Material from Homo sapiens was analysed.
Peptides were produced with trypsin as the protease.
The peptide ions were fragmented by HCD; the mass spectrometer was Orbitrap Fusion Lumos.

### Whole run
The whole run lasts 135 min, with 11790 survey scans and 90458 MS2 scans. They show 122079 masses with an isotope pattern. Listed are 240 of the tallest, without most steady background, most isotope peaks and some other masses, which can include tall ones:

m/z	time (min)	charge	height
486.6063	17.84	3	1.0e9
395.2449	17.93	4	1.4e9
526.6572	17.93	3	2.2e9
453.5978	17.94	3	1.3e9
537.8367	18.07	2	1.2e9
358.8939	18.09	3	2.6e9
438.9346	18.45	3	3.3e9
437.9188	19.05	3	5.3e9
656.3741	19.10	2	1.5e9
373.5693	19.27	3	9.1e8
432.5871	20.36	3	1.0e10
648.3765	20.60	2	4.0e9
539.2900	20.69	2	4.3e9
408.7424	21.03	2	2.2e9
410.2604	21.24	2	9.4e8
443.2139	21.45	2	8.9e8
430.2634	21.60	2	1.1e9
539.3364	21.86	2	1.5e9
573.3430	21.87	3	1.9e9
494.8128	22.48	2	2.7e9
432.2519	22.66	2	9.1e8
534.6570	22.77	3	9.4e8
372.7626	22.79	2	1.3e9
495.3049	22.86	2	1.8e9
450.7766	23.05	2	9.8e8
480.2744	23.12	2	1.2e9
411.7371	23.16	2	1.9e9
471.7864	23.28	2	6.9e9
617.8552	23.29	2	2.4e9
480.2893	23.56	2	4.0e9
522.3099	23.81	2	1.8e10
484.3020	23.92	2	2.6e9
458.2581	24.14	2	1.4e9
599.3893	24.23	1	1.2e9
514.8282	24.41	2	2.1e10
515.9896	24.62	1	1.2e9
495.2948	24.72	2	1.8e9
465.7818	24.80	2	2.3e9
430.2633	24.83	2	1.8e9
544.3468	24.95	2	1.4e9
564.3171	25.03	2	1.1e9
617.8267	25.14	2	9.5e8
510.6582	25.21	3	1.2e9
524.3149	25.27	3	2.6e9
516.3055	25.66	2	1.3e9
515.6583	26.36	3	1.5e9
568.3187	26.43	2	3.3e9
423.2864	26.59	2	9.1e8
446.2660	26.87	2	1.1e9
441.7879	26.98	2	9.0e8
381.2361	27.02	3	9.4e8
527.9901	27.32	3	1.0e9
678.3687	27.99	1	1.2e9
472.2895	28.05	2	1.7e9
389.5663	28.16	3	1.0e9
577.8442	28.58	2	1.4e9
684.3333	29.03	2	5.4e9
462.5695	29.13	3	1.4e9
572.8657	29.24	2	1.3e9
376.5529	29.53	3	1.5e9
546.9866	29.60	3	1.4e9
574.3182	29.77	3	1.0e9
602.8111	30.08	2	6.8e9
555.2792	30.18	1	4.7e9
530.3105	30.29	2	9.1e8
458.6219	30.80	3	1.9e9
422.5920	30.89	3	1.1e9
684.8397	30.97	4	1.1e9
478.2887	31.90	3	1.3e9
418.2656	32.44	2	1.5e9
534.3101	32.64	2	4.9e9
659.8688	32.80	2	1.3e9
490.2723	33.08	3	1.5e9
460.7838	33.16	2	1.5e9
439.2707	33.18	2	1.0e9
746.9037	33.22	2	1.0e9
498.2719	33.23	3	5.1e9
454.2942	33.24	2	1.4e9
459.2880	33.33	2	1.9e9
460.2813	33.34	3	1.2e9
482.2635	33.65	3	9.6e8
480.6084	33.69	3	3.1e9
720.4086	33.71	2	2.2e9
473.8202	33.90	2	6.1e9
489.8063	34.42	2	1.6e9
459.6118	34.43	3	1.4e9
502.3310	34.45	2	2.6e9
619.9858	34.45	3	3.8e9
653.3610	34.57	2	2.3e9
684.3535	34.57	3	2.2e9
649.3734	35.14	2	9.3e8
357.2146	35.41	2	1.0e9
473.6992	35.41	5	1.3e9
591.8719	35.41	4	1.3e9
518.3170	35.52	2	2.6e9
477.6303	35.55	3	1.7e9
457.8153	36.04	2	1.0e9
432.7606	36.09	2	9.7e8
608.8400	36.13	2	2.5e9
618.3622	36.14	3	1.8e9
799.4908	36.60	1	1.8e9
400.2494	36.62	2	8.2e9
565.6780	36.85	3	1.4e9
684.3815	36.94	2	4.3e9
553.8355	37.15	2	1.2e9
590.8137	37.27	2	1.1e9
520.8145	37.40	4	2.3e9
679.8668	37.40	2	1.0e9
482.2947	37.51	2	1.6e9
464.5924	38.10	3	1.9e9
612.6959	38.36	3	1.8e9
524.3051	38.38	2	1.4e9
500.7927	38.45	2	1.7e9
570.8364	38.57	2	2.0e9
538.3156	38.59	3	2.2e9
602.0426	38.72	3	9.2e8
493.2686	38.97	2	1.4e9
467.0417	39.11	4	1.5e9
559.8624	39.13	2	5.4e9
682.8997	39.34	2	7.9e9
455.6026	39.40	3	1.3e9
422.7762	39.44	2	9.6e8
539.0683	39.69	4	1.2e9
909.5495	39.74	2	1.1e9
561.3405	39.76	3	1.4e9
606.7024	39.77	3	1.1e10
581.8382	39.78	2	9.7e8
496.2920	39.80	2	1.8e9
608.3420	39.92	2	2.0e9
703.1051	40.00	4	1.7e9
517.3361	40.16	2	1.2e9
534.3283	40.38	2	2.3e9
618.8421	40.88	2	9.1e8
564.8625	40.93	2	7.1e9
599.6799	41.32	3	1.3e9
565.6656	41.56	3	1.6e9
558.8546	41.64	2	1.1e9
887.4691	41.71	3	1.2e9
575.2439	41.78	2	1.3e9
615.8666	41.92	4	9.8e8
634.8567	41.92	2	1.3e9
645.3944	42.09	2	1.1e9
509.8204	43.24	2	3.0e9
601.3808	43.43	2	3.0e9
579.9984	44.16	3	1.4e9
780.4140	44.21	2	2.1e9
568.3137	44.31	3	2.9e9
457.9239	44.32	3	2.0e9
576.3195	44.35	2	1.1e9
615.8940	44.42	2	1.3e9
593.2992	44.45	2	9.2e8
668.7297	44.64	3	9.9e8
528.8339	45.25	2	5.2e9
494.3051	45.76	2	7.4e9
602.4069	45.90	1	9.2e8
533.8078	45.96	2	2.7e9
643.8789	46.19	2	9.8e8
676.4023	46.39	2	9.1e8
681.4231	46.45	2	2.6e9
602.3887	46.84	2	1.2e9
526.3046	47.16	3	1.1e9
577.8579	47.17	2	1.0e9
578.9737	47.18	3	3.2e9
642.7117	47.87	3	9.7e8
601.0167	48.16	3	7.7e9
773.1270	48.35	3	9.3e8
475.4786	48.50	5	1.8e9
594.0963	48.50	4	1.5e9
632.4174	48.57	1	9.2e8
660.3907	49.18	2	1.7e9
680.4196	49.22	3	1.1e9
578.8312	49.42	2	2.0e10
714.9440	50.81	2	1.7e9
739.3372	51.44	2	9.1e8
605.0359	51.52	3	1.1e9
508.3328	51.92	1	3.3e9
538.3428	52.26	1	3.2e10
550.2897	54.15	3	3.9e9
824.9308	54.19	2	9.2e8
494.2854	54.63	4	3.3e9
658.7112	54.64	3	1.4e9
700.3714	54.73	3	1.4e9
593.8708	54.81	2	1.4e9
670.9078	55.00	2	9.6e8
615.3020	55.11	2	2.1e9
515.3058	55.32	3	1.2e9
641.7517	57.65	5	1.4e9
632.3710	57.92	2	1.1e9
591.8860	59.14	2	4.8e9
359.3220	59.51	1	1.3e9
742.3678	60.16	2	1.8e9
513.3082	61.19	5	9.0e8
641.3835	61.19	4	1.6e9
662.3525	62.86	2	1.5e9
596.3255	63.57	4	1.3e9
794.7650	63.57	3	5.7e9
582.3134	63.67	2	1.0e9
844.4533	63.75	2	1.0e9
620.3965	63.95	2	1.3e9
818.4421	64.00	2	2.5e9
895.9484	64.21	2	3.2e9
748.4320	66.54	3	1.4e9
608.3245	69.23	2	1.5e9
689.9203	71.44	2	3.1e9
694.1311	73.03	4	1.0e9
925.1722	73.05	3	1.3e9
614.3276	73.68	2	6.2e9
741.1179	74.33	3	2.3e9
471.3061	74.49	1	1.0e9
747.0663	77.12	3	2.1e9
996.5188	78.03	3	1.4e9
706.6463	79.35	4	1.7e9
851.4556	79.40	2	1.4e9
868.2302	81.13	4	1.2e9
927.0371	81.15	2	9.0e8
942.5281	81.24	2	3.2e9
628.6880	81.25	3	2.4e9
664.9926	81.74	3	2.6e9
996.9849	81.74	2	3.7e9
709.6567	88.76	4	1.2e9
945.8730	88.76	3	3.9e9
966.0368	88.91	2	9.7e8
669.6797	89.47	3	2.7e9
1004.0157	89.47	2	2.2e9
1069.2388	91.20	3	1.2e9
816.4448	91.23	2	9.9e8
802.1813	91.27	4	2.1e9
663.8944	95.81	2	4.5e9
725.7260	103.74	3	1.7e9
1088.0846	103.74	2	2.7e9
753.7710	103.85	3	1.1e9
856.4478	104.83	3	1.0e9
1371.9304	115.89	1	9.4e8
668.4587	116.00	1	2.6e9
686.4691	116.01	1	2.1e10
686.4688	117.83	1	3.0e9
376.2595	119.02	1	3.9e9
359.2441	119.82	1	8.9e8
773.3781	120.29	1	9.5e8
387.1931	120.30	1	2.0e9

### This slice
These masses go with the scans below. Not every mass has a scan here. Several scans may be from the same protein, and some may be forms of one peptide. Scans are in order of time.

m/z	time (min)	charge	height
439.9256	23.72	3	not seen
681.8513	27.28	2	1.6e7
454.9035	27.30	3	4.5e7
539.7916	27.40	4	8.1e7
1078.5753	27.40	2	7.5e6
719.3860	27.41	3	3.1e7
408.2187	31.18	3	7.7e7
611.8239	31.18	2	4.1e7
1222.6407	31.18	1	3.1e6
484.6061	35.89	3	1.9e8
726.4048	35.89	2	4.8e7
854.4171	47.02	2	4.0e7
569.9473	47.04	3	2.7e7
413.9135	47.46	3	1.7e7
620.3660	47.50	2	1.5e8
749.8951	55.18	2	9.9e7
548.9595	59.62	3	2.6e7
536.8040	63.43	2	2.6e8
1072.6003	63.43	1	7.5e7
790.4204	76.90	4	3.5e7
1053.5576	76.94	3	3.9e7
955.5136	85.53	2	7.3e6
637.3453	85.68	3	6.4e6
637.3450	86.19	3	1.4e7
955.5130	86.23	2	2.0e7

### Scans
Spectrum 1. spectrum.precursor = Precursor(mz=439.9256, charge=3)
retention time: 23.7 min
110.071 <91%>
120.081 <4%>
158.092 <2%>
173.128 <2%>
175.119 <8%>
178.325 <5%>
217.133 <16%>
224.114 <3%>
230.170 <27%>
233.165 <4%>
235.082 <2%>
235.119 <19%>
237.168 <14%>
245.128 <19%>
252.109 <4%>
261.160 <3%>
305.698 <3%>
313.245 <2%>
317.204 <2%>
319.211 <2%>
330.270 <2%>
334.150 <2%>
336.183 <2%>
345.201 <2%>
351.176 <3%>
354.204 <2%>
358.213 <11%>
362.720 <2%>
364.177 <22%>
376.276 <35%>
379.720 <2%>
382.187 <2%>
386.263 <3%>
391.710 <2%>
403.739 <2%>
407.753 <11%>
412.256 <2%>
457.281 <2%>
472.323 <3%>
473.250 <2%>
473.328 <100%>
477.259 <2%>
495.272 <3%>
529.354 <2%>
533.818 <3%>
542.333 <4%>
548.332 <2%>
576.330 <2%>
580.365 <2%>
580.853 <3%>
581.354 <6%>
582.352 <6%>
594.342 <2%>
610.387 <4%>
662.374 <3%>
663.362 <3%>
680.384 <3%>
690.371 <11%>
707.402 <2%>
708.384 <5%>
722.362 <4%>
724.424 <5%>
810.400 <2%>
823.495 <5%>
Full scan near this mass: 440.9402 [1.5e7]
Proposed peptide: HPFIVNHPK(+229.16) - confident, 99%
Protein: Double-stranded RNA-specific adenosine deaminase (ADAR, P55265)
Fragment ions: 473.328: y2; 110.071: imm H; 376.276: y1; 230.170: intact tag; 364.177: b3-18; 245.128: int PF; 235.119: b2; 217.133: int PF-28; 237.168: y2(2+); 358.213: int PFI; 690.371: b6-18; 724.424: y4; 823.495: y5; 708.384: b6; 542.333: y7(2+); 233.165: int FI-28; 120.081: imm F; 610.387: y3; 252.109: int NH; 261.160: int FI; 495.272: b4; 533.818: y7-17(2+); 351.176: int VNH; 224.114: int NH-28; 680.384: a6; 305.698: y3(2+); 576.330: b5-18; 457.281: int PFIV; 382.187: b3; 412.256: y5(2+); 403.739: y5-17(2+); 354.204: y4-17(2+); 707.402: y4-17; 362.720: y4(2+); 477.259: b4-18; 594.342: b5

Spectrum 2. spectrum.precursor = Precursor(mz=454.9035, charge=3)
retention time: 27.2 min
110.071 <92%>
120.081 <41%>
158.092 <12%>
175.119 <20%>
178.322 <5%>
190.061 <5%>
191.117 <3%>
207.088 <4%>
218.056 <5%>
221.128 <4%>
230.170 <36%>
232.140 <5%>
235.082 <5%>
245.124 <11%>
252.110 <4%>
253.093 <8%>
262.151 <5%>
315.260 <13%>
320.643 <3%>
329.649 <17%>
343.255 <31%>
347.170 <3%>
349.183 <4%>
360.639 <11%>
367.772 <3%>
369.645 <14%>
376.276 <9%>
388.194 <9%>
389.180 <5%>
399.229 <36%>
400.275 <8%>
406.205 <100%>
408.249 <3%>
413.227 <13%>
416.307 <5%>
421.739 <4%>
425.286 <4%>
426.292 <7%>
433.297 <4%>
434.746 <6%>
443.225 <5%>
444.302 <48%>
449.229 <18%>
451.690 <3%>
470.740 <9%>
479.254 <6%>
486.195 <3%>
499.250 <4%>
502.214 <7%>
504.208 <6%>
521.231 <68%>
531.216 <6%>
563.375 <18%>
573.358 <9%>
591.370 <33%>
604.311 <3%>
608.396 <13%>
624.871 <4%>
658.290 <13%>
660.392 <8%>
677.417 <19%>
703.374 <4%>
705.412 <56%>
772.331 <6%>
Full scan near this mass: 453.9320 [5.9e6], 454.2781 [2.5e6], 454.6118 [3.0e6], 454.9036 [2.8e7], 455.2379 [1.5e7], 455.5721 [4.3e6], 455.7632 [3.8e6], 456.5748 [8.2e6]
Proposed peptide: (+229.16)-LTFNHDGSSR - confident, 99%
Protein: 182 kDa tankyrase-1-binding protein (TNKS1BP1, Q9C0C2)
Fragment ions: 406.205: y4; 110.071: imm H; 521.231: y5; 705.412: b4; 444.302: b2; 120.081: imm F; 230.170: intact tag; 591.370: b3; 343.255: b1; 175.119: y1; 677.417: a4; 449.229: precursor-17(3+); 563.375: a3; 329.649: y6(2+); 315.260: a1; 413.227: b5-17(2+); 658.290: y6; 158.092: y1-17; 245.124: y2-17; 388.194: y4-18; 573.358: b3-18; 470.740: b6-17(2+); 253.093: int HD; 426.292: b2-18; 502.214: y9-17(2+); 504.208: y5-17; 479.254: b6(2+); 772.331: y7; 262.151: y2; 389.180: y4-17; 416.307: a2; 349.183: y3; 421.739: b5(2+); 252.110: int NH; 499.250: b7-17(2+); 320.643: y6-18(2+); 451.690: y8-17(2+)

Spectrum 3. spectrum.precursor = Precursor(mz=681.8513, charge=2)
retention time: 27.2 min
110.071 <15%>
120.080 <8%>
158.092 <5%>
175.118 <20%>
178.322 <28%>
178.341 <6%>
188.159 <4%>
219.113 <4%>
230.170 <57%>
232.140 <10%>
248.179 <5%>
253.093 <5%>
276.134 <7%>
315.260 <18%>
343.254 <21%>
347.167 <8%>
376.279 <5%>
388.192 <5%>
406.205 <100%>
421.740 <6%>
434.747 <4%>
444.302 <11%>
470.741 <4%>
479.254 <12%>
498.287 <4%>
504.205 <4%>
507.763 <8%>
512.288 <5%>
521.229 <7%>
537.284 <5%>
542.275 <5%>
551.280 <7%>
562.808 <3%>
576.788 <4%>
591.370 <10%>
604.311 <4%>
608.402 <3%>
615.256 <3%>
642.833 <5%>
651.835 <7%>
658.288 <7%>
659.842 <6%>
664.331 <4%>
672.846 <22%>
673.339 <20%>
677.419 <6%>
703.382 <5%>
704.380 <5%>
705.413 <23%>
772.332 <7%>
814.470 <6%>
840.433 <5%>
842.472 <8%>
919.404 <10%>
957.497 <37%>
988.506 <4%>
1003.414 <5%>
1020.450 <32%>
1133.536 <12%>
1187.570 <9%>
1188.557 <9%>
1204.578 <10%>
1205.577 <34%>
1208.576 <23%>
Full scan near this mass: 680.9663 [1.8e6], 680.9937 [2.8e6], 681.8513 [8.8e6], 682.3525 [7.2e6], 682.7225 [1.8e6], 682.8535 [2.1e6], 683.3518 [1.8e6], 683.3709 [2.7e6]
The same neutral mass as scan 2, in a different charge state and at about the same time. The peaks in common include scan 2's b4, b5(2+), b6(2+), y1, y4, y5, y6 and y7.
Proposed peptide: (+229.16)-LTFNHDGSSR - confident, 99%
Protein: 182 kDa tankyrase-1-binding protein (TNKS1BP1, Q9C0C2)
Fragment ions: 406.205: y4; 230.170: intact tag; 957.497: b6; 1020.450: y9; 705.413: b4; 672.846: precursor-18(2+); 343.254: b1; 673.339: precursor-17(2+); 175.118: y1; 315.260: a1; 110.071: imm H; 479.254: b6(2+); 444.302: b2; 919.404: y8; 591.370: b3; 507.763: b7(2+); 120.080: imm F; 842.472: b5; 551.280: b8(2+); 521.229: y5; 658.288: y6; 772.332: y7; 421.740: b5(2+); 677.419: a4; 542.275: b8-18(2+); 1003.414: y9-17; 158.092: y1-17; 388.192: y4-18; 253.093: int HD; 470.741: b6-17(2+); 504.205: y5-17

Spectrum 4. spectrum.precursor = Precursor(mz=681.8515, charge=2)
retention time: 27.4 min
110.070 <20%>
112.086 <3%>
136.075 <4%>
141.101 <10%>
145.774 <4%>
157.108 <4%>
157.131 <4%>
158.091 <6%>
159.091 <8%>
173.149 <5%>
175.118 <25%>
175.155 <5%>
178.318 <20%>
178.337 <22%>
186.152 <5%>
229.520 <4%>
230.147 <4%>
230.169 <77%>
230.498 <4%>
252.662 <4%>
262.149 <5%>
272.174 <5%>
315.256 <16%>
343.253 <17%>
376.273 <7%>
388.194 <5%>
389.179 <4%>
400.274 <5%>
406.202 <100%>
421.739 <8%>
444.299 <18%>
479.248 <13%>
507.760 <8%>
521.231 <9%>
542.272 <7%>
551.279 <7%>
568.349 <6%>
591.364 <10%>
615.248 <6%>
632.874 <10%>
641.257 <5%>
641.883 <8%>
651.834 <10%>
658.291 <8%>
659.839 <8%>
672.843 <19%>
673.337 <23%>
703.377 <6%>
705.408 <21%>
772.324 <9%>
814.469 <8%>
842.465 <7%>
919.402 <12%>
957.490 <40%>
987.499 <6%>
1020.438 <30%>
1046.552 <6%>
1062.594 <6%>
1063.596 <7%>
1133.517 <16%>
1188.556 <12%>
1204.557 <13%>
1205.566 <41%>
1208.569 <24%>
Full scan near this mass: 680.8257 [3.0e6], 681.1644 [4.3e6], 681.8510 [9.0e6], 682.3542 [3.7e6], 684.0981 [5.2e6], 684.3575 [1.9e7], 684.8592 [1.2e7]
The same neutral mass as scan 2, in a different charge state and at about the same time. The peaks in common include that scan's b5(2+), b6(2+), y1, y2, y4, y5, y6 and y7.
Proposed peptide: (+229.16)-LTFNHDGSSR - confident, 99%
Protein: 182 kDa tankyrase-1-binding protein (TNKS1BP1, Q9C0C2)
Fragment ions: 406.202: y4; 230.169: intact tag; 957.490: b6; 1020.438: y9; 175.118: y1; 673.337: precursor-17(2+); 705.408: b4; 110.070: imm H; 672.843: precursor-18(2+); 444.299: b2; 343.253: b1; 315.256: a1; 479.248: b6(2+); 919.402: y8; 1188.556: b9; 591.364: b3; 521.231: y5; 772.324: y7; 421.739: b5(2+); 658.291: y6; 507.760: b7(2+); 814.469: a5; 842.465: b5; 551.279: b8(2+); 542.272: b8-18(2+); 158.091: y1-17; 262.149: y2; 388.194: y4-18; 641.257: y6-17; 389.179: y4-17; 157.108: y1-18; 112.086: imm R-17

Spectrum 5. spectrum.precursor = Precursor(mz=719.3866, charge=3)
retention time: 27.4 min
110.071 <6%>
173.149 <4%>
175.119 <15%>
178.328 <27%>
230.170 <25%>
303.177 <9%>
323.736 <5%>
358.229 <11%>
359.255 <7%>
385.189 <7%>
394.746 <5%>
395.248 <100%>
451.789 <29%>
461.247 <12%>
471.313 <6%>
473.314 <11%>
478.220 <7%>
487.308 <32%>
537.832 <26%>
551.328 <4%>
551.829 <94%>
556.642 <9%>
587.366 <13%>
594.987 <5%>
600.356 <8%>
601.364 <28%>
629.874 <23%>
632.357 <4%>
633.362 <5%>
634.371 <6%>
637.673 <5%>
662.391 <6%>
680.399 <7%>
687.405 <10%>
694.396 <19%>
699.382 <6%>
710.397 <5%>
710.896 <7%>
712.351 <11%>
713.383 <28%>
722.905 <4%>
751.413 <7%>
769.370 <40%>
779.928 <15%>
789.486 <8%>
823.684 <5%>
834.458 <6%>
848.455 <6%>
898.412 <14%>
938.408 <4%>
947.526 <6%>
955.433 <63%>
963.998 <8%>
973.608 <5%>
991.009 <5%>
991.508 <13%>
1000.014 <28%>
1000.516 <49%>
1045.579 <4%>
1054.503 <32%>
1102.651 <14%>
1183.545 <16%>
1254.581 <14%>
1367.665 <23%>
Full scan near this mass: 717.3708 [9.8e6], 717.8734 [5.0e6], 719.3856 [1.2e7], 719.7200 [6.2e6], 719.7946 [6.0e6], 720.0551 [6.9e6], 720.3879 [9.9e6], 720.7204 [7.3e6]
Proposed peptide: (+229.16)-SK(+229.16)DLAEVGEGGGHSQAR - confident, 99%
Protein: 182 kDa tankyrase-1-binding protein (TNKS1BP1, Q9C0C2)
Fragment ions: 395.248: b3(2+); 551.829: b6(2+); 955.433: y10; 769.370: y8; 487.308: b5(2+); 1054.503: y11; 451.789: b4(2+); 713.383: precursor-18(3+); 601.364: b7(2+); 230.170: intact tag; 629.874: b8(2+); 1367.665: y14; 694.396: b9(2+); 1183.545: y12; 779.928: b12(2+); 175.119: y1; 898.412: y9; 1102.651: b6; 1254.581: y13; 461.247: y4; 712.351: y7; 789.486: b3; 751.413: b11(2+); 385.189: y8(2+); 478.220: y10(2+); 110.071: imm H; 848.455: b13(2+); 973.608: b5; 938.408: y10-17; 722.905: b10(2+)

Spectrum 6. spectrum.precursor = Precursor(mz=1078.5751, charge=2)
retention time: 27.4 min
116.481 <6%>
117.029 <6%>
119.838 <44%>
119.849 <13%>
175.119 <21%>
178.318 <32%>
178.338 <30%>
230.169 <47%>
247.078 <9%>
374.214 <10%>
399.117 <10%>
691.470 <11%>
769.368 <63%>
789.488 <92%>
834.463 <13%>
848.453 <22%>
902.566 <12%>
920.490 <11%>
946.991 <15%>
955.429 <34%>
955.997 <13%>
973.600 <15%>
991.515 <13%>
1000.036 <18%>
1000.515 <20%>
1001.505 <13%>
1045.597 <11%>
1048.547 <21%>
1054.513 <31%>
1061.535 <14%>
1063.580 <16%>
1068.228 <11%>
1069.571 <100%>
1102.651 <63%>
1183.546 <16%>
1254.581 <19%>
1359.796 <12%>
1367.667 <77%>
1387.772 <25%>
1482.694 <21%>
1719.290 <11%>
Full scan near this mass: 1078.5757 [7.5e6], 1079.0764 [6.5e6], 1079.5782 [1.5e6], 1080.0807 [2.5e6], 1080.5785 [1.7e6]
Same neutral mass as scan 5, in a different charge state and at about the same time. Recurring here: scan 5's b13(2+), y1, y8, y10, y11, y12, y13 and y14.
Proposed peptide: (+229.16)-SK(+229.16)DLAEVGEGGGHSQAR - confident, 99%
Protein: 182 kDa tankyrase-1-binding protein (TNKS1BP1, Q9C0C2)
Fragment ions: 1069.571: precursor-18(2+); 789.488: b3; 1367.667: y14; 1102.651: b6; 769.368: y8; 230.169: intact tag; 955.429: y10; 1054.513: y11; 1387.772: b9; 848.453: b13(2+); 1482.694: y15; 175.119: y1; 1254.581: y13; 1183.546: y12; 973.600: b5; 946.991: b15-18(2+); 955.997: b15(2+); 991.515: b16(2+); 902.566: b4; 920.490: y16(2+); 374.214: y3

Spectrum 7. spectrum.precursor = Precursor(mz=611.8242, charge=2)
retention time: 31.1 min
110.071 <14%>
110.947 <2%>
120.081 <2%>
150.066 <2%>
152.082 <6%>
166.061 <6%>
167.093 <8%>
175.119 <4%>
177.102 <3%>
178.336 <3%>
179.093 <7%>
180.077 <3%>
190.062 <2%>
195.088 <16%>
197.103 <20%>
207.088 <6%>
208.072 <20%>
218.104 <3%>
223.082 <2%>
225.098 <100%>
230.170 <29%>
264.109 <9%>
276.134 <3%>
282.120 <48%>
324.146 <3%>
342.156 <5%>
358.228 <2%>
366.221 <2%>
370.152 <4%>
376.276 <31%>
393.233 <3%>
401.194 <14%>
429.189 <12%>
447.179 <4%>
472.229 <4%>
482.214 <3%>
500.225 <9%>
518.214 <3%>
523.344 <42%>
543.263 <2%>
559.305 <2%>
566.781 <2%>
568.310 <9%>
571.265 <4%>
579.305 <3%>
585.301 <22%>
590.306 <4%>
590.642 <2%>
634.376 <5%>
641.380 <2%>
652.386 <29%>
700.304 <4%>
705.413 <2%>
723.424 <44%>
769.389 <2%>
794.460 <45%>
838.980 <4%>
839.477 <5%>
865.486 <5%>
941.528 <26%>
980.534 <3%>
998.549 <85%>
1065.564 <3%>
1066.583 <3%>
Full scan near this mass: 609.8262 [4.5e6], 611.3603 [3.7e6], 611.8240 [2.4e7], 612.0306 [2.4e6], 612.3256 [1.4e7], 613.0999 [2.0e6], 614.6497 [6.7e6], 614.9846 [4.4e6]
Proposed peptide: SHGFAAEFK(+229.16) - confident, 99%
Protein: Double-stranded RNA-specific adenosine deaminase (ADAR, P55265)
Fragment ions: 225.098: b2; 998.549: y7; 282.120: b3; 794.460: y5; 723.424: y4; 523.344: y2; 376.276: y1; 230.170: intact tag; 652.386: y3; 941.528: y6; 197.103: a2; 195.088: int HG; 110.071: imm H; 401.194: a4; 429.189: b4; 500.225: b5; 264.109: b3-18; 568.310: y8(2+); 167.093: int HG-28; 207.088: b2-18; 634.376: y3-18; 342.156: int HGF; 700.304: b7; 571.265: b6; 472.229: a5; 276.134: int GFA; 980.534: y7-18; 482.214: b5-18; 559.305: y8-18(2+); 543.263: a6; 120.081: imm F; 705.413: y4-18

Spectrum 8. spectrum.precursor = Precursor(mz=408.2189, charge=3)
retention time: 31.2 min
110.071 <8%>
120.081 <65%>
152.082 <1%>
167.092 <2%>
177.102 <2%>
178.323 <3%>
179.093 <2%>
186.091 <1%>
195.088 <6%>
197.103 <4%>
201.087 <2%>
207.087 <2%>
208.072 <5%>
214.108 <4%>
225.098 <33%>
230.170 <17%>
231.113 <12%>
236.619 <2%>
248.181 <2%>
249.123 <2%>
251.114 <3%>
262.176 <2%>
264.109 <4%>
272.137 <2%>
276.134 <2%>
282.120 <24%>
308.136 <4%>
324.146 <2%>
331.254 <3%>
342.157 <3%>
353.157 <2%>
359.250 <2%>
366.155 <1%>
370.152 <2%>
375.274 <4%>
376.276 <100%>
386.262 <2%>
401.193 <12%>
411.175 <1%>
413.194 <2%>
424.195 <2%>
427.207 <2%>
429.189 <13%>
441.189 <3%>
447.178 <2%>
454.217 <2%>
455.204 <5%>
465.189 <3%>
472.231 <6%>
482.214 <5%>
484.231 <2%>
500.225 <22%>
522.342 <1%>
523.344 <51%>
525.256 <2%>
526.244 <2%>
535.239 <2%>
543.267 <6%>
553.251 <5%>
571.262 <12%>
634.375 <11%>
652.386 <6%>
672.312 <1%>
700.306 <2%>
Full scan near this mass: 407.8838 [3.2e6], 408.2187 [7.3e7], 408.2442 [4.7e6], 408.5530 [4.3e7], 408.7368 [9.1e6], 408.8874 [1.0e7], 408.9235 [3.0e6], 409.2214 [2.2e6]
The same neutral mass as scan 7, in a different charge state and at about the same time. Recurring here: that scan's b3, b4, b5, b6, b7, y1, y2 and y3.
Proposed peptide: SHGFAAEFK(+229.16) - confident, 99%
Protein: Double-stranded RNA-specific adenosine deaminase (ADAR, P55265)
Fragment ions: 376.276: y1; 120.081: imm F; 523.344: y2; 225.098: b2; 282.120: b3; 500.225: b5; 230.170: intact tag; 429.189: b4; 571.262: b6; 401.193: a4; 634.375: y3-18; 110.071: imm H; 652.386: y3; 195.088: int HG; 472.231: a5; 543.267: a6; 482.214: b5-18; 553.251: b6-18; 197.103: a2; 264.109: b3-18; 342.157: int HGF; 359.250: y1-17; 262.176: y2(2+); 413.194: int HGFA; 700.306: b7; 167.092: int HG-28; 207.087: b2-18; 276.134: int GFA; 424.195: b8(2+); 201.087: int AE; 672.312: a7; 411.175: b4-18

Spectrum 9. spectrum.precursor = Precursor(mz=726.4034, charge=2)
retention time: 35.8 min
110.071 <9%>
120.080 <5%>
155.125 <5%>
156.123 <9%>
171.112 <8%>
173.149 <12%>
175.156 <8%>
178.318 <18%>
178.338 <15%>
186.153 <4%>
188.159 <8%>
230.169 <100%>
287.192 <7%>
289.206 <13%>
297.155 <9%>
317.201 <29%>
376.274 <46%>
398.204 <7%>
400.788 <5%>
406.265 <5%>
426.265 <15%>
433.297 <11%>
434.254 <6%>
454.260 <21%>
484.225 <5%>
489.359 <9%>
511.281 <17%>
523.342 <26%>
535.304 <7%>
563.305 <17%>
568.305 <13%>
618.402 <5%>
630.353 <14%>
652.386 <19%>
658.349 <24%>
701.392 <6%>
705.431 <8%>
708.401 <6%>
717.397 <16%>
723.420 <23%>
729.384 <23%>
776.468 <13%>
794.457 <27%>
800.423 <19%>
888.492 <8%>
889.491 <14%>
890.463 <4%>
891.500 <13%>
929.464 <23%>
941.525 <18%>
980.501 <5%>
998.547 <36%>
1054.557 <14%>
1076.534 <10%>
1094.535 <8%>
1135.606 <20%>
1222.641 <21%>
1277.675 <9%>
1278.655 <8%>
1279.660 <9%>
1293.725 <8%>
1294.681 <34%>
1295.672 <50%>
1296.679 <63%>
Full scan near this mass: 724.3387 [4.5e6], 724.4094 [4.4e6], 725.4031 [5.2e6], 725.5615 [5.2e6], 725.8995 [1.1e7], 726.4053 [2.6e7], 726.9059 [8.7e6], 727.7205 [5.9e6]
Relative to scan 8, this peptide measures about 229.16 Da heavier. Shared peaks include scan 8's y1, y2 and y3. Moved by the same mass: scan 8's b2 to 454.260, b3 to 511.281, b4 to 658.349, b5 to 729.384, b6 to 800.423.
Proposed peptide: (+229.16)-SHGFAAEFK(+229.16) - confident, 99%
Protein: Double-stranded RNA-specific adenosine deaminase (ADAR, P55265)
Fragment ions: 230.169: intact tag; 376.274: y1; 998.547: y7; 317.201: b1; 794.457: y5; 523.342: y2; 658.349: b4; 723.420: y4; 929.464: b7; 729.384: b5; 454.260: b2; 1135.606: y8; 652.386: y3; 800.423: b6; 941.525: y6; 511.281: b3; 717.397: precursor-18(2+); 426.265: a2; 630.353: a4; 568.305: y8(2+); 289.206: a1; 1076.534: b8; 110.071: imm H; 701.392: a5; 120.080: imm F

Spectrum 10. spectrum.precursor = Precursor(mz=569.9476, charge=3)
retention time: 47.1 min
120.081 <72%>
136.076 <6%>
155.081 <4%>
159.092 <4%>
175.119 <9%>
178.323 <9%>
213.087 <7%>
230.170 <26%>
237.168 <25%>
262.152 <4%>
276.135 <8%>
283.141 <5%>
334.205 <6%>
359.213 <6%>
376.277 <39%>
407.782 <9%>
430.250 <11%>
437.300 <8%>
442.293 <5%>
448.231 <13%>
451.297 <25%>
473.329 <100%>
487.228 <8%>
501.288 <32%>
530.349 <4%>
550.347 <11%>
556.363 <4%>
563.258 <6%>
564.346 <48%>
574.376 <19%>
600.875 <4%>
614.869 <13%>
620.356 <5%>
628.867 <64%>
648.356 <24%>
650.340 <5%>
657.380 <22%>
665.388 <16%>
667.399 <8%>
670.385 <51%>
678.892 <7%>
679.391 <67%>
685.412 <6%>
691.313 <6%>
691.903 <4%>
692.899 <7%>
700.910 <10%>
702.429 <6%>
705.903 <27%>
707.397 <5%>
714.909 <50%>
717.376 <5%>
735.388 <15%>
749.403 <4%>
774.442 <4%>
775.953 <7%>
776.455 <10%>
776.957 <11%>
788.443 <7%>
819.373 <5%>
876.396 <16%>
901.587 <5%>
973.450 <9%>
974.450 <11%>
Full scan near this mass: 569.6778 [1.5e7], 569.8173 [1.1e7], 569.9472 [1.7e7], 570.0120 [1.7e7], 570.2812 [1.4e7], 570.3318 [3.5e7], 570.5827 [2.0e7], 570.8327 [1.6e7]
Proposed peptide: (+229.16)-EAAFSPGQQDWSR - confident, 99%
Protein: 182 kDa tankyrase-1-binding protein (TNKS1BP1, Q9C0C2)
Fragment ions: 120.081: imm F; 501.288: b3; 230.170: intact tag; 648.356: b4; 876.396: y7; 735.388: b5; 448.231: y3; 974.450: y8 isotope; 430.250: b2; 175.119: y1; 973.450: y8; 487.228: y8(2+); 691.313: y5; 563.258: y4; 359.213: b1; 819.373: y6; 707.397: a5; 717.376: b5-18; 283.141: int PGQ; 262.152: y2; 159.092: imm W

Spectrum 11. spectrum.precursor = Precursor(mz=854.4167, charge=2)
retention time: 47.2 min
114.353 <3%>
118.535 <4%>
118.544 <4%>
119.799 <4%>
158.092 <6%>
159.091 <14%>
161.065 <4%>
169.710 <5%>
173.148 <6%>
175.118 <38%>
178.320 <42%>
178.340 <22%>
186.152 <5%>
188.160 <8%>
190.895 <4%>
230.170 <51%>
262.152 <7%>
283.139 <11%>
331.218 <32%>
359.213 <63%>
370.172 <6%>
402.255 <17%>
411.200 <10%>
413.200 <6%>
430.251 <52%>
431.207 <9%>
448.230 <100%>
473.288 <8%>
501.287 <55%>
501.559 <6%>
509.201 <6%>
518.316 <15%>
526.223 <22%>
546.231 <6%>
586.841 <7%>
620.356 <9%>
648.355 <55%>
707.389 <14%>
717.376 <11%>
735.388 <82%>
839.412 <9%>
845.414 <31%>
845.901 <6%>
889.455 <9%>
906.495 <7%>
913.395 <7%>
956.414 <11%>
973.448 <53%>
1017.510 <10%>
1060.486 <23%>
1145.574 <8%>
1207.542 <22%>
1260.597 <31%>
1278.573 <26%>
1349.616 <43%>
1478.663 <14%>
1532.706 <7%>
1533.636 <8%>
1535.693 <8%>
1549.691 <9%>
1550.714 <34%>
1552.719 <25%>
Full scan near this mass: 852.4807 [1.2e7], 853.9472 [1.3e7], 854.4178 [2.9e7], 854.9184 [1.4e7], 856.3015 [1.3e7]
The same neutral mass as scan 10, at another charge and at about the same time. Recurring here: scan 10's b2, b3, b4, b5, y1, y2, y3 and y8.
Proposed peptide: (+229.16)-EAAFSPGQQDWSR - confident, 99%
Protein: 182 kDa tankyrase-1-binding protein (TNKS1BP1, Q9C0C2)
Fragment ions: 448.230: y3; 735.388: b5; 359.213: b1; 501.287: b3; 648.355: b4; 973.448: y8; 430.251: b2; 230.170: intact tag; 1349.616: y12; 175.118: y1; 331.218: a1; 845.414: precursor-18(2+); 1260.597: b10; 1278.573: y11; 1060.486: y9; 1207.542: y10; 526.223: int PGQQD; 402.255: a2; 159.091: imm W; 707.389: a5; 717.376: b5-18; 956.414: y8-17; 283.139: int PGQ; 1017.510: b8; 411.200: int PGQQ; 889.455: b7; 431.207: y3-17; 620.356: a4; 473.288: a3; 1145.574: b9; 262.152: y2; 546.231: y4-17; 370.172: int SPGQ; 158.092: y1-17; 845.901: precursor-17(2+)

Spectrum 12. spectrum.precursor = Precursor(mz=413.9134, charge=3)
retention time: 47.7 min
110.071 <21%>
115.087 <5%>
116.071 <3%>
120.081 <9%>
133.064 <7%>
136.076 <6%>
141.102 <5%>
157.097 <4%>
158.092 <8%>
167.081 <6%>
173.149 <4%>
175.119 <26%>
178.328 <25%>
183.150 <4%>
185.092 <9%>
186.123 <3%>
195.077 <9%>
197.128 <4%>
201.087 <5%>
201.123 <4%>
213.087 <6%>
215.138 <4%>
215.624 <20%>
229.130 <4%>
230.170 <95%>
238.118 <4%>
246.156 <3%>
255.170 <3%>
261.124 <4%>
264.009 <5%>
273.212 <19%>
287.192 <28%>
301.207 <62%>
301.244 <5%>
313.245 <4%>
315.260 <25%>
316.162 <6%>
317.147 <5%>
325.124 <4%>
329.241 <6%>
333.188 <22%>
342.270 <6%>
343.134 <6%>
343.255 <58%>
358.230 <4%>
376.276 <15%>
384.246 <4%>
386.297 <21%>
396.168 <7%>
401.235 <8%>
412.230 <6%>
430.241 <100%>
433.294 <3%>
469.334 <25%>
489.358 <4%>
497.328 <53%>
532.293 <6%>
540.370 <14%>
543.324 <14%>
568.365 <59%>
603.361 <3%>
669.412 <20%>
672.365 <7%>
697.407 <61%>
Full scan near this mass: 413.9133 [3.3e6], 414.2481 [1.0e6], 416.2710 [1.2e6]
Proposed peptide: (+229.16)-GPLAELPSAR - confident, 99%
Protein: 182 kDa tankyrase-1-binding protein (TNKS1BP1, Q9C0C2)
Fragment ions: 430.241: y4; 230.170: intact tag; 697.407: b5; 568.365: b4; 497.328: b3; 287.192: b1; 175.119: y1; 469.334: a3; 333.188: y3; 215.624: y4(2+); 669.412: a5; 540.370: a4; 543.324: y5; 185.092: int PS; 158.092: y1-17; 672.365: y6; 412.230: y4-18; 167.081: int PS-18; 316.162: y3-17; 201.087: int AE; 384.246: b2; 157.097: int PS-28; 229.130: y2-17; 246.156: y2

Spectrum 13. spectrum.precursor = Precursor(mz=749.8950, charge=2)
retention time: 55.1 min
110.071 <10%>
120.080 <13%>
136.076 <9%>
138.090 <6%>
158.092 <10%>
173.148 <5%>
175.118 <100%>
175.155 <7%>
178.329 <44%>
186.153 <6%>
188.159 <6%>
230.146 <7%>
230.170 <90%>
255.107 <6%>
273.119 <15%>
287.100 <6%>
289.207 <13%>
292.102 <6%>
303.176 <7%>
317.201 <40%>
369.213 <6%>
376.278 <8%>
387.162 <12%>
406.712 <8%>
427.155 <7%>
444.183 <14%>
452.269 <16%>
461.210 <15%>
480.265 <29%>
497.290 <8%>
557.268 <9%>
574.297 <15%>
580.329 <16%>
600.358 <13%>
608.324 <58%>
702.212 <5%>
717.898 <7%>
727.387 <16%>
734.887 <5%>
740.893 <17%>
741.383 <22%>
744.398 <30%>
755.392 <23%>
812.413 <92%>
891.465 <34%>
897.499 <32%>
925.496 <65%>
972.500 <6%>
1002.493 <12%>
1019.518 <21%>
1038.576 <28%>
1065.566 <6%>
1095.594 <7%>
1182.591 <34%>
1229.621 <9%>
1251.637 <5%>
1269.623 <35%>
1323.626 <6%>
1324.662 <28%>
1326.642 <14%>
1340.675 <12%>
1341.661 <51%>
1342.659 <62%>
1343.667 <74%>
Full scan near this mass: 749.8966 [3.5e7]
Proposed peptide: (+229.16)-SYQFGIIGNDR - confident, 99%
Protein: 182 kDa tankyrase-1-binding protein (TNKS1BP1, Q9C0C2)
Fragment ions: 175.118: y1; 812.413: b5; 230.170: intact tag; 925.496: b6; 608.324: b3; 317.201: b1; 891.465: y8; 1182.591: y10; 897.499: a6; 744.398: y7; 480.265: b2; 1038.576: b7; 1324.662: b10; 755.392: b4; 741.383: precursor-17(2+); 1019.518: y9; 740.893: precursor-18(2+); 580.329: a3; 452.269: a2; 273.119: y2-17; 461.210: y4; 574.297: y5; 444.183: y4-17; 120.080: imm F; 289.207: a1; 1002.493: y9-17; 387.162: y3-17; 158.092: y1-17; 557.268: y5-17; 136.076: imm Y; 1095.594: b8; 287.100: int GND

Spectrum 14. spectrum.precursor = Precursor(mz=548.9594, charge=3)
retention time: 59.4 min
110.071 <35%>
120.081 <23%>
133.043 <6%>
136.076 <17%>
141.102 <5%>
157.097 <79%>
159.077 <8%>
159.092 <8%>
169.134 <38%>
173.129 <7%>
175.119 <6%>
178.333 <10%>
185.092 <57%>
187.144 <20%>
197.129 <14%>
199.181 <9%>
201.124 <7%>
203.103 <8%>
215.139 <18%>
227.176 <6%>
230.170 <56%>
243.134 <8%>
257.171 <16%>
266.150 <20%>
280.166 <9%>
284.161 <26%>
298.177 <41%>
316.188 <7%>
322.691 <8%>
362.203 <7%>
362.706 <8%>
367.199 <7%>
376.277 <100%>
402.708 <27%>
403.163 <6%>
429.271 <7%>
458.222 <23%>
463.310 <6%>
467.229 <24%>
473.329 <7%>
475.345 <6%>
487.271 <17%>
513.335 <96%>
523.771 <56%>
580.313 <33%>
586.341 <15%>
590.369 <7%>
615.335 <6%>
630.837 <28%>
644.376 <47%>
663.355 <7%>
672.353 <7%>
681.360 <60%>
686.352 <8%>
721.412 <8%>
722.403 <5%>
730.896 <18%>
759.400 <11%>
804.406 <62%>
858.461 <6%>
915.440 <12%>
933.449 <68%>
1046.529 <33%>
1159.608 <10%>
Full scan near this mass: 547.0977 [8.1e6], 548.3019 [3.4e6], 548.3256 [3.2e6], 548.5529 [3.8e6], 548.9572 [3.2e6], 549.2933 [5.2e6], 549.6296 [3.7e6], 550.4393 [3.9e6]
Proposed peptide: SPVTTLLEC(+57.02)MHK(+229.16) - confident, 99%
Protein: Double-stranded RNA-specific adenosine deaminase (ADAR, P55265)
Fragment ions: 376.277: y1; 513.335: y2; 157.097: a2; 933.449: y5; 804.406: y4; 681.360: y9(2+); 185.092: b2; 230.170: intact tag; 523.771: y6(2+); 644.376: y3; 298.177: int PVT; 169.134: int PV-28; 110.071: imm H; 580.313: y7(2+); 1046.529: y6; 630.837: y8(2+); 402.708: y4(2+); 284.161: b3; 467.229: y5(2+); 458.222: y5-18(2+); 187.144: int TL-28; 266.150: b3-18; 215.139: int TL; 730.896: y10(2+); 257.171: y2(2+); 197.129: int PV; 915.440: y5-18; 1159.608: y7; 280.166: int PVT-18; 199.181: int LL-28; 243.134: int LE; 203.103: int TT; 322.691: y3(2+); 672.353: y9-18(2+); 316.188: int TTL; 367.199: b4-18; 201.124: int VT; 429.271: int TTLL; 173.129: int VT-28; 403.163: int LEC(+57.02); 227.176: int LL; 133.043: imm C(cam)

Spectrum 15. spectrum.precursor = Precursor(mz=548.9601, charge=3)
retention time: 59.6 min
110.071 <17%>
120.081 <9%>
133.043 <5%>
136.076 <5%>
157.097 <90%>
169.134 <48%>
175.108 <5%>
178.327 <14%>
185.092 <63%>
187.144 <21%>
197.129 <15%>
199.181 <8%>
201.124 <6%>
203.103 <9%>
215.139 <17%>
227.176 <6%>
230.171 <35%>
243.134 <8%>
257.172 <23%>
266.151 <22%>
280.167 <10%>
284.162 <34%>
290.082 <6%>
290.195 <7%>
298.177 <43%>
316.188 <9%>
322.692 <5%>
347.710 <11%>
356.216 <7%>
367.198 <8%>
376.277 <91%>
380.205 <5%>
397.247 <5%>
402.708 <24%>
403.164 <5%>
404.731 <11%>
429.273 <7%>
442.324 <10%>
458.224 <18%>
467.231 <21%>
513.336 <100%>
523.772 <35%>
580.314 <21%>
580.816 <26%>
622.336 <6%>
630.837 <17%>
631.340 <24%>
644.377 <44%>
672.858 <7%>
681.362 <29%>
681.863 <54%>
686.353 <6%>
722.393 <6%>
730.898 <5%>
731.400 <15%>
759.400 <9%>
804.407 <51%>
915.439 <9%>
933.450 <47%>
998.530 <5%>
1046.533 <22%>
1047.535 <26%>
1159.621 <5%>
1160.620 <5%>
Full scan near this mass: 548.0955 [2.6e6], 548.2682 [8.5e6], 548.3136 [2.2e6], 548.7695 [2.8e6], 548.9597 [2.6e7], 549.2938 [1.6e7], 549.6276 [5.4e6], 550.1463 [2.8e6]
The same precursor as scan 14 and at about the same time. Shared peaks include that scan's y5(2+), y6, y6(2+), y7, y7(2+), y8(2+), y9(2+) and y10(2+).
Proposed peptide: SPVTTLLEC(+57.02)MHK(+229.16) - confident, 99%
Protein: Double-stranded RNA-specific adenosine deaminase (ADAR, P55265)
Fragment ions: 513.336: y2; 376.277: y1; 157.097: a2; 185.092: b2; 804.407: y4; 169.134: int PV-28; 933.450: y5; 644.377: y3; 298.177: int PVT; 230.171: intact tag; 523.772: y6(2+); 284.162: b3; 681.362: y9(2+); 1047.535: y6 isotope; 580.816: y7(2+) isotope; 631.340: y8(2+) isotope; 402.708: y4(2+); 257.172: y2(2+); 1046.533: y6; 266.151: b3-18; 467.231: y5(2+); 580.314: y7(2+); 187.144: int TL-28; 458.224: y5-18(2+); 215.139: int TL; 110.071: imm H; 630.837: y8(2+); 197.129: int PV; 280.167: int PVT-18; 203.103: int TT; 316.188: int TTL; 915.439: y5-18; 367.198: b4-18; 199.181: int LL-28; 243.134: int LE; 429.273: int TTLL; 227.176: int LL; 201.124: int VT; 290.082: int EC(+57.02); 322.692: y3(2+); 1160.620: y7 isotope; 730.898: y10(2+); 1159.621: y7; 403.164: int LEC(+57.02); 175.108: int TT-28; 133.043: imm C(cam)

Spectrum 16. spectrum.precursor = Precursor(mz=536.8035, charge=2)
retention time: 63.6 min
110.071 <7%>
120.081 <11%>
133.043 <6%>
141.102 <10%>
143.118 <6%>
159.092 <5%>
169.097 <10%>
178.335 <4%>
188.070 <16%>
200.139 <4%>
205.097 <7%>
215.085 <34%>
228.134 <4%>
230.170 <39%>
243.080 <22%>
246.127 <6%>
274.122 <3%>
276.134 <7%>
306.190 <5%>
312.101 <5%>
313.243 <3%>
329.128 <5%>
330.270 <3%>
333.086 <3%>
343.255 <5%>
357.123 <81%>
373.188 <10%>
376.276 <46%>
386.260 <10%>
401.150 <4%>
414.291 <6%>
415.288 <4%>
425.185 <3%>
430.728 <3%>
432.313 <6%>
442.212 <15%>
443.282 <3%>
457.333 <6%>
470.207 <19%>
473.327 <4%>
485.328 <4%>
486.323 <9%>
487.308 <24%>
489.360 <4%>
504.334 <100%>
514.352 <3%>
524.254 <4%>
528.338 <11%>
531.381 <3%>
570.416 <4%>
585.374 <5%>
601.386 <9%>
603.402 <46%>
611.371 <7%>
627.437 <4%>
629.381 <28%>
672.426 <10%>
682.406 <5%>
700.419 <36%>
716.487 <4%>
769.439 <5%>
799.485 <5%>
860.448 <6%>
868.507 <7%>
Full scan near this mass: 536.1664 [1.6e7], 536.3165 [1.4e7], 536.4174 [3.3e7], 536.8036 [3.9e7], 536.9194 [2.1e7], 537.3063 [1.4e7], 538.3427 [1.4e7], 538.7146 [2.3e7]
Proposed peptide: (+229.16)-LANTAPAW - confident, 99%
Protein: SWI/SNF-related matrix-associated actin-dependent regulator of chromatin subfamily B member 1 (SMARCB1, Q12824)
Fragment ions: 230.170: intact tag; 700.419: b5; 629.381: b4; 528.338: b3; 373.188: y3; 672.426: a5; 601.386: a4; 276.134: y2; 611.371: b4-18; 868.507: b7; 205.097: y1; 414.291: b2; 682.406: b5-18; 343.255: b1; 159.092: imm W

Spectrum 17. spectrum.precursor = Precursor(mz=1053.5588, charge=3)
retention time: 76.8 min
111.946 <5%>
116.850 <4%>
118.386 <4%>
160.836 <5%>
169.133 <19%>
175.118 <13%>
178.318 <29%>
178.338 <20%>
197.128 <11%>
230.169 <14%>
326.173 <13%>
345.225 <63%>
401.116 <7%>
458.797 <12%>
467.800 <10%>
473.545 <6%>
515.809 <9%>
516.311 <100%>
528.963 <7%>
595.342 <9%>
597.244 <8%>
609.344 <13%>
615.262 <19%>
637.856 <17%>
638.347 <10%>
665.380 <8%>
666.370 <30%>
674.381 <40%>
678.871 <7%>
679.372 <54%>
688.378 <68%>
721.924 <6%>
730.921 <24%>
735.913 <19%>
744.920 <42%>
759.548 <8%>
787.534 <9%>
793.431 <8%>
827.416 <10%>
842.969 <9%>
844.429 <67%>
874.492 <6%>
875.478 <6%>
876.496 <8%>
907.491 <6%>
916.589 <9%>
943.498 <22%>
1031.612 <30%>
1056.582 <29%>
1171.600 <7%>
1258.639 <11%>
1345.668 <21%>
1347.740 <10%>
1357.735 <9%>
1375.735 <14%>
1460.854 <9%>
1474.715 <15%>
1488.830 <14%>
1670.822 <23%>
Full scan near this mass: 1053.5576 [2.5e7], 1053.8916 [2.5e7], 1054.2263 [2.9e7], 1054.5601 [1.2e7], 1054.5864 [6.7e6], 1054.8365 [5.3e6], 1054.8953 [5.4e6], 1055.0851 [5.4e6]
Proposed peptide: (+229.16)-TK(+229.16)VEN(+0.98)GEGTIPVESSDIVPTWDGIR - confident, 99%
Protein: Double-stranded RNA-specific adenosine deaminase (ADAR, P55265)
Fragment ions: 516.311: b5(2+); 688.378: b9(2+); 844.429: y7; 345.225: y3; 679.372: b9-18(2+); 744.920: b10(2+); 1031.612: b5; 1056.582: y9; 1670.822: y15; 943.498: y8; 1345.668: y12; 735.913: b10-18(2+); 169.133: int PV-28; 615.262: int PVESSD; 637.856: b8(2+); 1474.715: y13; 1488.830: b10; 1375.735: b9; 230.169: intact tag; 175.118: y1; 326.173: int PVE; 609.344: b7(2+); 458.797: b4(2+); 1258.639: y11; 197.128: int PV; 827.416: y7-17; 1357.735: b9-18; 916.589: b4; 842.969: b12(2+); 787.534: b3; 793.431: b11(2+); 759.548: a3; 1171.600: y10; 907.491: b13(2+)

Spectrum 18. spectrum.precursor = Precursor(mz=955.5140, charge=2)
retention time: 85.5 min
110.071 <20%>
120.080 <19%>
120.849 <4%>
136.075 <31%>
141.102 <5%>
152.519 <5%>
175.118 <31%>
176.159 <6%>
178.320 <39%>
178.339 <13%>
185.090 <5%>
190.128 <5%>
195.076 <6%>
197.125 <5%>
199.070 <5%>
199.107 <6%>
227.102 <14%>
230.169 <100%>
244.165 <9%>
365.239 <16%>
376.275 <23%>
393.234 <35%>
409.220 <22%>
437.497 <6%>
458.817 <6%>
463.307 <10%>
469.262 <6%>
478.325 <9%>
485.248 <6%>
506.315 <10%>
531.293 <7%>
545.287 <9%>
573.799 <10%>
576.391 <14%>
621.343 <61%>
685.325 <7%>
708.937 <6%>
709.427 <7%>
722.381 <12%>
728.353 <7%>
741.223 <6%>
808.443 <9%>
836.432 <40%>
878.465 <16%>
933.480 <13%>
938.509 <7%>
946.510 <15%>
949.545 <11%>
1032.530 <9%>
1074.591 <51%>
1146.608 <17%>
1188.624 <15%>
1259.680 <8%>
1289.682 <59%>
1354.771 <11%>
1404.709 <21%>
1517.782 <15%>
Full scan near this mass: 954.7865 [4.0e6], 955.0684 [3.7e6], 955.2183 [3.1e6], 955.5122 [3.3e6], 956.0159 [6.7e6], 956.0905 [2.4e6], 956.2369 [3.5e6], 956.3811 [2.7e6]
Proposed peptide: (+229.16)-YLN(+0.98)TNPVGGLLEYAR - confident, 99%
Protein: Double-stranded RNA-specific adenosine deaminase (ADAR, P55265)
Fragment ions: 230.169: intact tag; 621.343: b3; 1289.682: y12; 1074.591: y10; 836.432: b5; 393.234: b1; 175.118: y1; 136.075: imm Y; 409.220: y3; 1404.709: y13; 1146.608: b9; 878.465: y8; 365.239: a1; 1188.624: y11; 1517.782: y14; 946.510: precursor-18(2+); 933.480: b6; 722.381: b4; 1354.771: b11-18; 506.315: b2; 808.443: a5; 478.325: a2; 1259.680: b10

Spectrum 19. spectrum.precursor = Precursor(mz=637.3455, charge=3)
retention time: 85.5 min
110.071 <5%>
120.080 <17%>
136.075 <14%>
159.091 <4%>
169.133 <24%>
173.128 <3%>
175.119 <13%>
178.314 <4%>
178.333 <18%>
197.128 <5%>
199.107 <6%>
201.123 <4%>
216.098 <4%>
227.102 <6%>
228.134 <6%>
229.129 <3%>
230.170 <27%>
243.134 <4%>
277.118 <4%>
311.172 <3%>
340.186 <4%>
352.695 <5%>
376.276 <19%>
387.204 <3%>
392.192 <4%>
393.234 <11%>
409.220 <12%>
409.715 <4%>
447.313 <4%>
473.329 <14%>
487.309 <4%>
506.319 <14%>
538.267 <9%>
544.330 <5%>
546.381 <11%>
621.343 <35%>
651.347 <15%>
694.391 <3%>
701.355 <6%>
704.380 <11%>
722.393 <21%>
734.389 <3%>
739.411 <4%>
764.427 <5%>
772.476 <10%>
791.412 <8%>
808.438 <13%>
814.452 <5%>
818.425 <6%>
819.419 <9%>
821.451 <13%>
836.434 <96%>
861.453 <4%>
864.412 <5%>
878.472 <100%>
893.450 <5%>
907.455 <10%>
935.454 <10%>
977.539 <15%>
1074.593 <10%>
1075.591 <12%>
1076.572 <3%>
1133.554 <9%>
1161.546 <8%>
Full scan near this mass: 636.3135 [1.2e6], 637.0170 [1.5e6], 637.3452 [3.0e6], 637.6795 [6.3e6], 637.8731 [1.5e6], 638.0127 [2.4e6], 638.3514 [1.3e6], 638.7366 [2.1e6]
Same neutral mass as scan 18, at another charge and at about the same time. Recurring here: scan 18's b2, b3, b4, b5, y1, y3, y8 and y10.
Proposed peptide: (+229.16)-YLN(+0.98)TNPVGGLLEYAR - confident, 99%
Protein: Double-stranded RNA-specific adenosine deaminase (ADAR, P55265)
Fragment ions: 878.472: y8; 836.434: b5; 621.343: b3; 230.170: intact tag; 169.133: int PV-28; 722.393: b4; 651.347: y5; 977.539: y9; 136.075: imm Y; 506.319: b2; 821.451: y7; 808.438: a5; 175.119: y1; 409.220: y3; 1075.591: y10 isotope; 704.380: b4-18; 393.234: b1; 1074.593: y10; 538.267: y4; 818.425: b5-18; 228.134: int GGL; 197.128: int PV; 764.427: y6; 392.192: y3-17; 216.098: int TN; 861.453: y8-17; 243.134: int LE; 311.172: int NPV; 229.129: y2-17

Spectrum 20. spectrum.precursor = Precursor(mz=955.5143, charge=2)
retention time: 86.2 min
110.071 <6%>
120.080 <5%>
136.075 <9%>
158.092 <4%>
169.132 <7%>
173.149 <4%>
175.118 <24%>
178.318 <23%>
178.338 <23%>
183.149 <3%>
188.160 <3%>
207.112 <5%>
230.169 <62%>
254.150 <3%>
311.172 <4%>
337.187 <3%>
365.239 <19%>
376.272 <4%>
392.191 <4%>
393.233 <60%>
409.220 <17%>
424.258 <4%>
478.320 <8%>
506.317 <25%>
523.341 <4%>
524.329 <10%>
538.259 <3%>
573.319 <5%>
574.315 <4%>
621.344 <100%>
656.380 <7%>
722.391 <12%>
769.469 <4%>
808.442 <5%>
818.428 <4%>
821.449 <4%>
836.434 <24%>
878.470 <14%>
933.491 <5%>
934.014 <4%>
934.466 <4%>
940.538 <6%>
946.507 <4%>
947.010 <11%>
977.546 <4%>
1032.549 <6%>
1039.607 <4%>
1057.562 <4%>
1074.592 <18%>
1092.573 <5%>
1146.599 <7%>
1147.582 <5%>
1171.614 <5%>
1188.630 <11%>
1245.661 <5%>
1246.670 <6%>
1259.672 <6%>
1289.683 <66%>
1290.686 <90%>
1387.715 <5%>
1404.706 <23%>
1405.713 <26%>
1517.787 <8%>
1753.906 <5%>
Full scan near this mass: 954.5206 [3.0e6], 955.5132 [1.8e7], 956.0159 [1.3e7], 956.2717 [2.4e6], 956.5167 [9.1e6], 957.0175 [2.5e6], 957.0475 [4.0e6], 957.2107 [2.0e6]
Same precursor as scan 18. Shared peaks include that scan's y1, y3, y8, y10, y11, y12, y13 and y14.
Proposed peptide: (+229.16)-YLN(+0.98)TNPVGGLLEYAR - confident, 99%
Protein: Double-stranded RNA-specific adenosine deaminase (ADAR, P55265)
Fragment ions: 621.344: b3; 1290.686: y12 isotope; 1289.683: y12; 230.169: intact tag; 393.233: b1; 1405.713: y13 isotope; 506.317: b2; 175.118: y1; 836.434: b5; 1404.706: y13; 365.239: a1; 1074.592: y10; 409.220: y3; 878.470: y8; 722.391: b4; 1188.630: y11; 947.010: precursor-17(2+); 136.075: imm Y; 1517.787: y14; 478.320: a2; 1146.599: b9; 1259.672: b10; 1032.549: b7; 933.491: b6; 1171.614: y11-17; 808.442: a5; 821.449: y7; 818.428: b5-18; 158.092: y1-17; 946.507: precursor-18(2+); 311.172: int NPV; 977.546: y9; 424.258: int PVGGL; 392.191: y3-17; 1057.562: y10-17; 254.150: int PVG; 538.259: y4

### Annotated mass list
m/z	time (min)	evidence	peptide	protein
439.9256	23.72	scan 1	HPFIVNHPK(+229.16)	ADAR
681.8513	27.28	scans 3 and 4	(+229.16)-LTFNHDGSSR	TNKS1BP1
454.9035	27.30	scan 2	(+229.16)-LTFNHDGSSR	TNKS1BP1
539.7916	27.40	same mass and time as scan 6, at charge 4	(+229.16)-SK(+229.16)DLAEVGEGGGHSQAR	TNKS1BP1
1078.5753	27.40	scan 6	(+229.16)-SK(+229.16)DLAEVGEGGGHSQAR	TNKS1BP1
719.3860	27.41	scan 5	(+229.16)-SK(+229.16)DLAEVGEGGGHSQAR	TNKS1BP1
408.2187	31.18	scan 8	SHGFAAEFK(+229.16)	ADAR
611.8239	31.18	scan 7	SHGFAAEFK(+229.16)	ADAR
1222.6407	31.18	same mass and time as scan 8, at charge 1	SHGFAAEFK(+229.16)	ADAR
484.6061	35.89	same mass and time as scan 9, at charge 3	(+229.16)-SHGFAAEFK(+229.16)	ADAR
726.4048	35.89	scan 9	(+229.16)-SHGFAAEFK(+229.16)	ADAR
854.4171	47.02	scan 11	(+229.16)-EAAFSPGQQDWSR	TNKS1BP1
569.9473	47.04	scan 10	(+229.16)-EAAFSPGQQDWSR	TNKS1BP1
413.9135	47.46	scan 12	(+229.16)-GPLAELPSAR	TNKS1BP1
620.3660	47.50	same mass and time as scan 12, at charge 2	(+229.16)-GPLAELPSAR	TNKS1BP1
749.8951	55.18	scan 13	(+229.16)-SYQFGIIGNDR	TNKS1BP1
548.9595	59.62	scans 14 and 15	SPVTTLLEC(+57.02)MHK(+229.16)	ADAR
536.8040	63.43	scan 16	(+229.16)-LANTAPAW	SMARCB1
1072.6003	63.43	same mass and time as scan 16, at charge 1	(+229.16)-LANTAPAW	SMARCB1
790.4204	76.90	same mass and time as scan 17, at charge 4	(+229.16)-TK(+229.16)VEN(+0.98)GEGTIPVESSDIVPTWDGIR	ADAR
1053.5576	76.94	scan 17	(+229.16)-TK(+229.16)VEN(+0.98)GEGTIPVESSDIVPTWDGIR	ADAR
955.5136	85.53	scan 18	(+229.16)-YLN(+0.98)TNPVGGLLEYAR	ADAR
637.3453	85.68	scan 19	(+229.16)-YLN(+0.98)TNPVGGLLEYAR	ADAR
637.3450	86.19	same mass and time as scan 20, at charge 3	(+229.16)-YLN(+0.98)TNPVGGLLEYAR	ADAR
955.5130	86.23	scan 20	(+229.16)-YLN(+0.98)TNPVGGLLEYAR	ADAR

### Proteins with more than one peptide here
- Scans 1, 7, 8, 9, 14, 15, 17, 18, 19 and 20: 5 peptides of Double-stranded RNA-specific adenosine deaminase (ADAR, P55265). These scans cover residues 614-625, 722-745, 1002-1026 and 1097-1105 of its 1226 residues.
- Scans 2, 3, 4, 5, 6, 10, 11, 12 and 13: 5 peptides of 182 kDa tankyrase-1-binding protein (TNKS1BP1, Q9C0C2). These scans cover residues 70-79, 187-196, 1099-1111, 1121-1131 and 1235-1251 of its 1729 residues.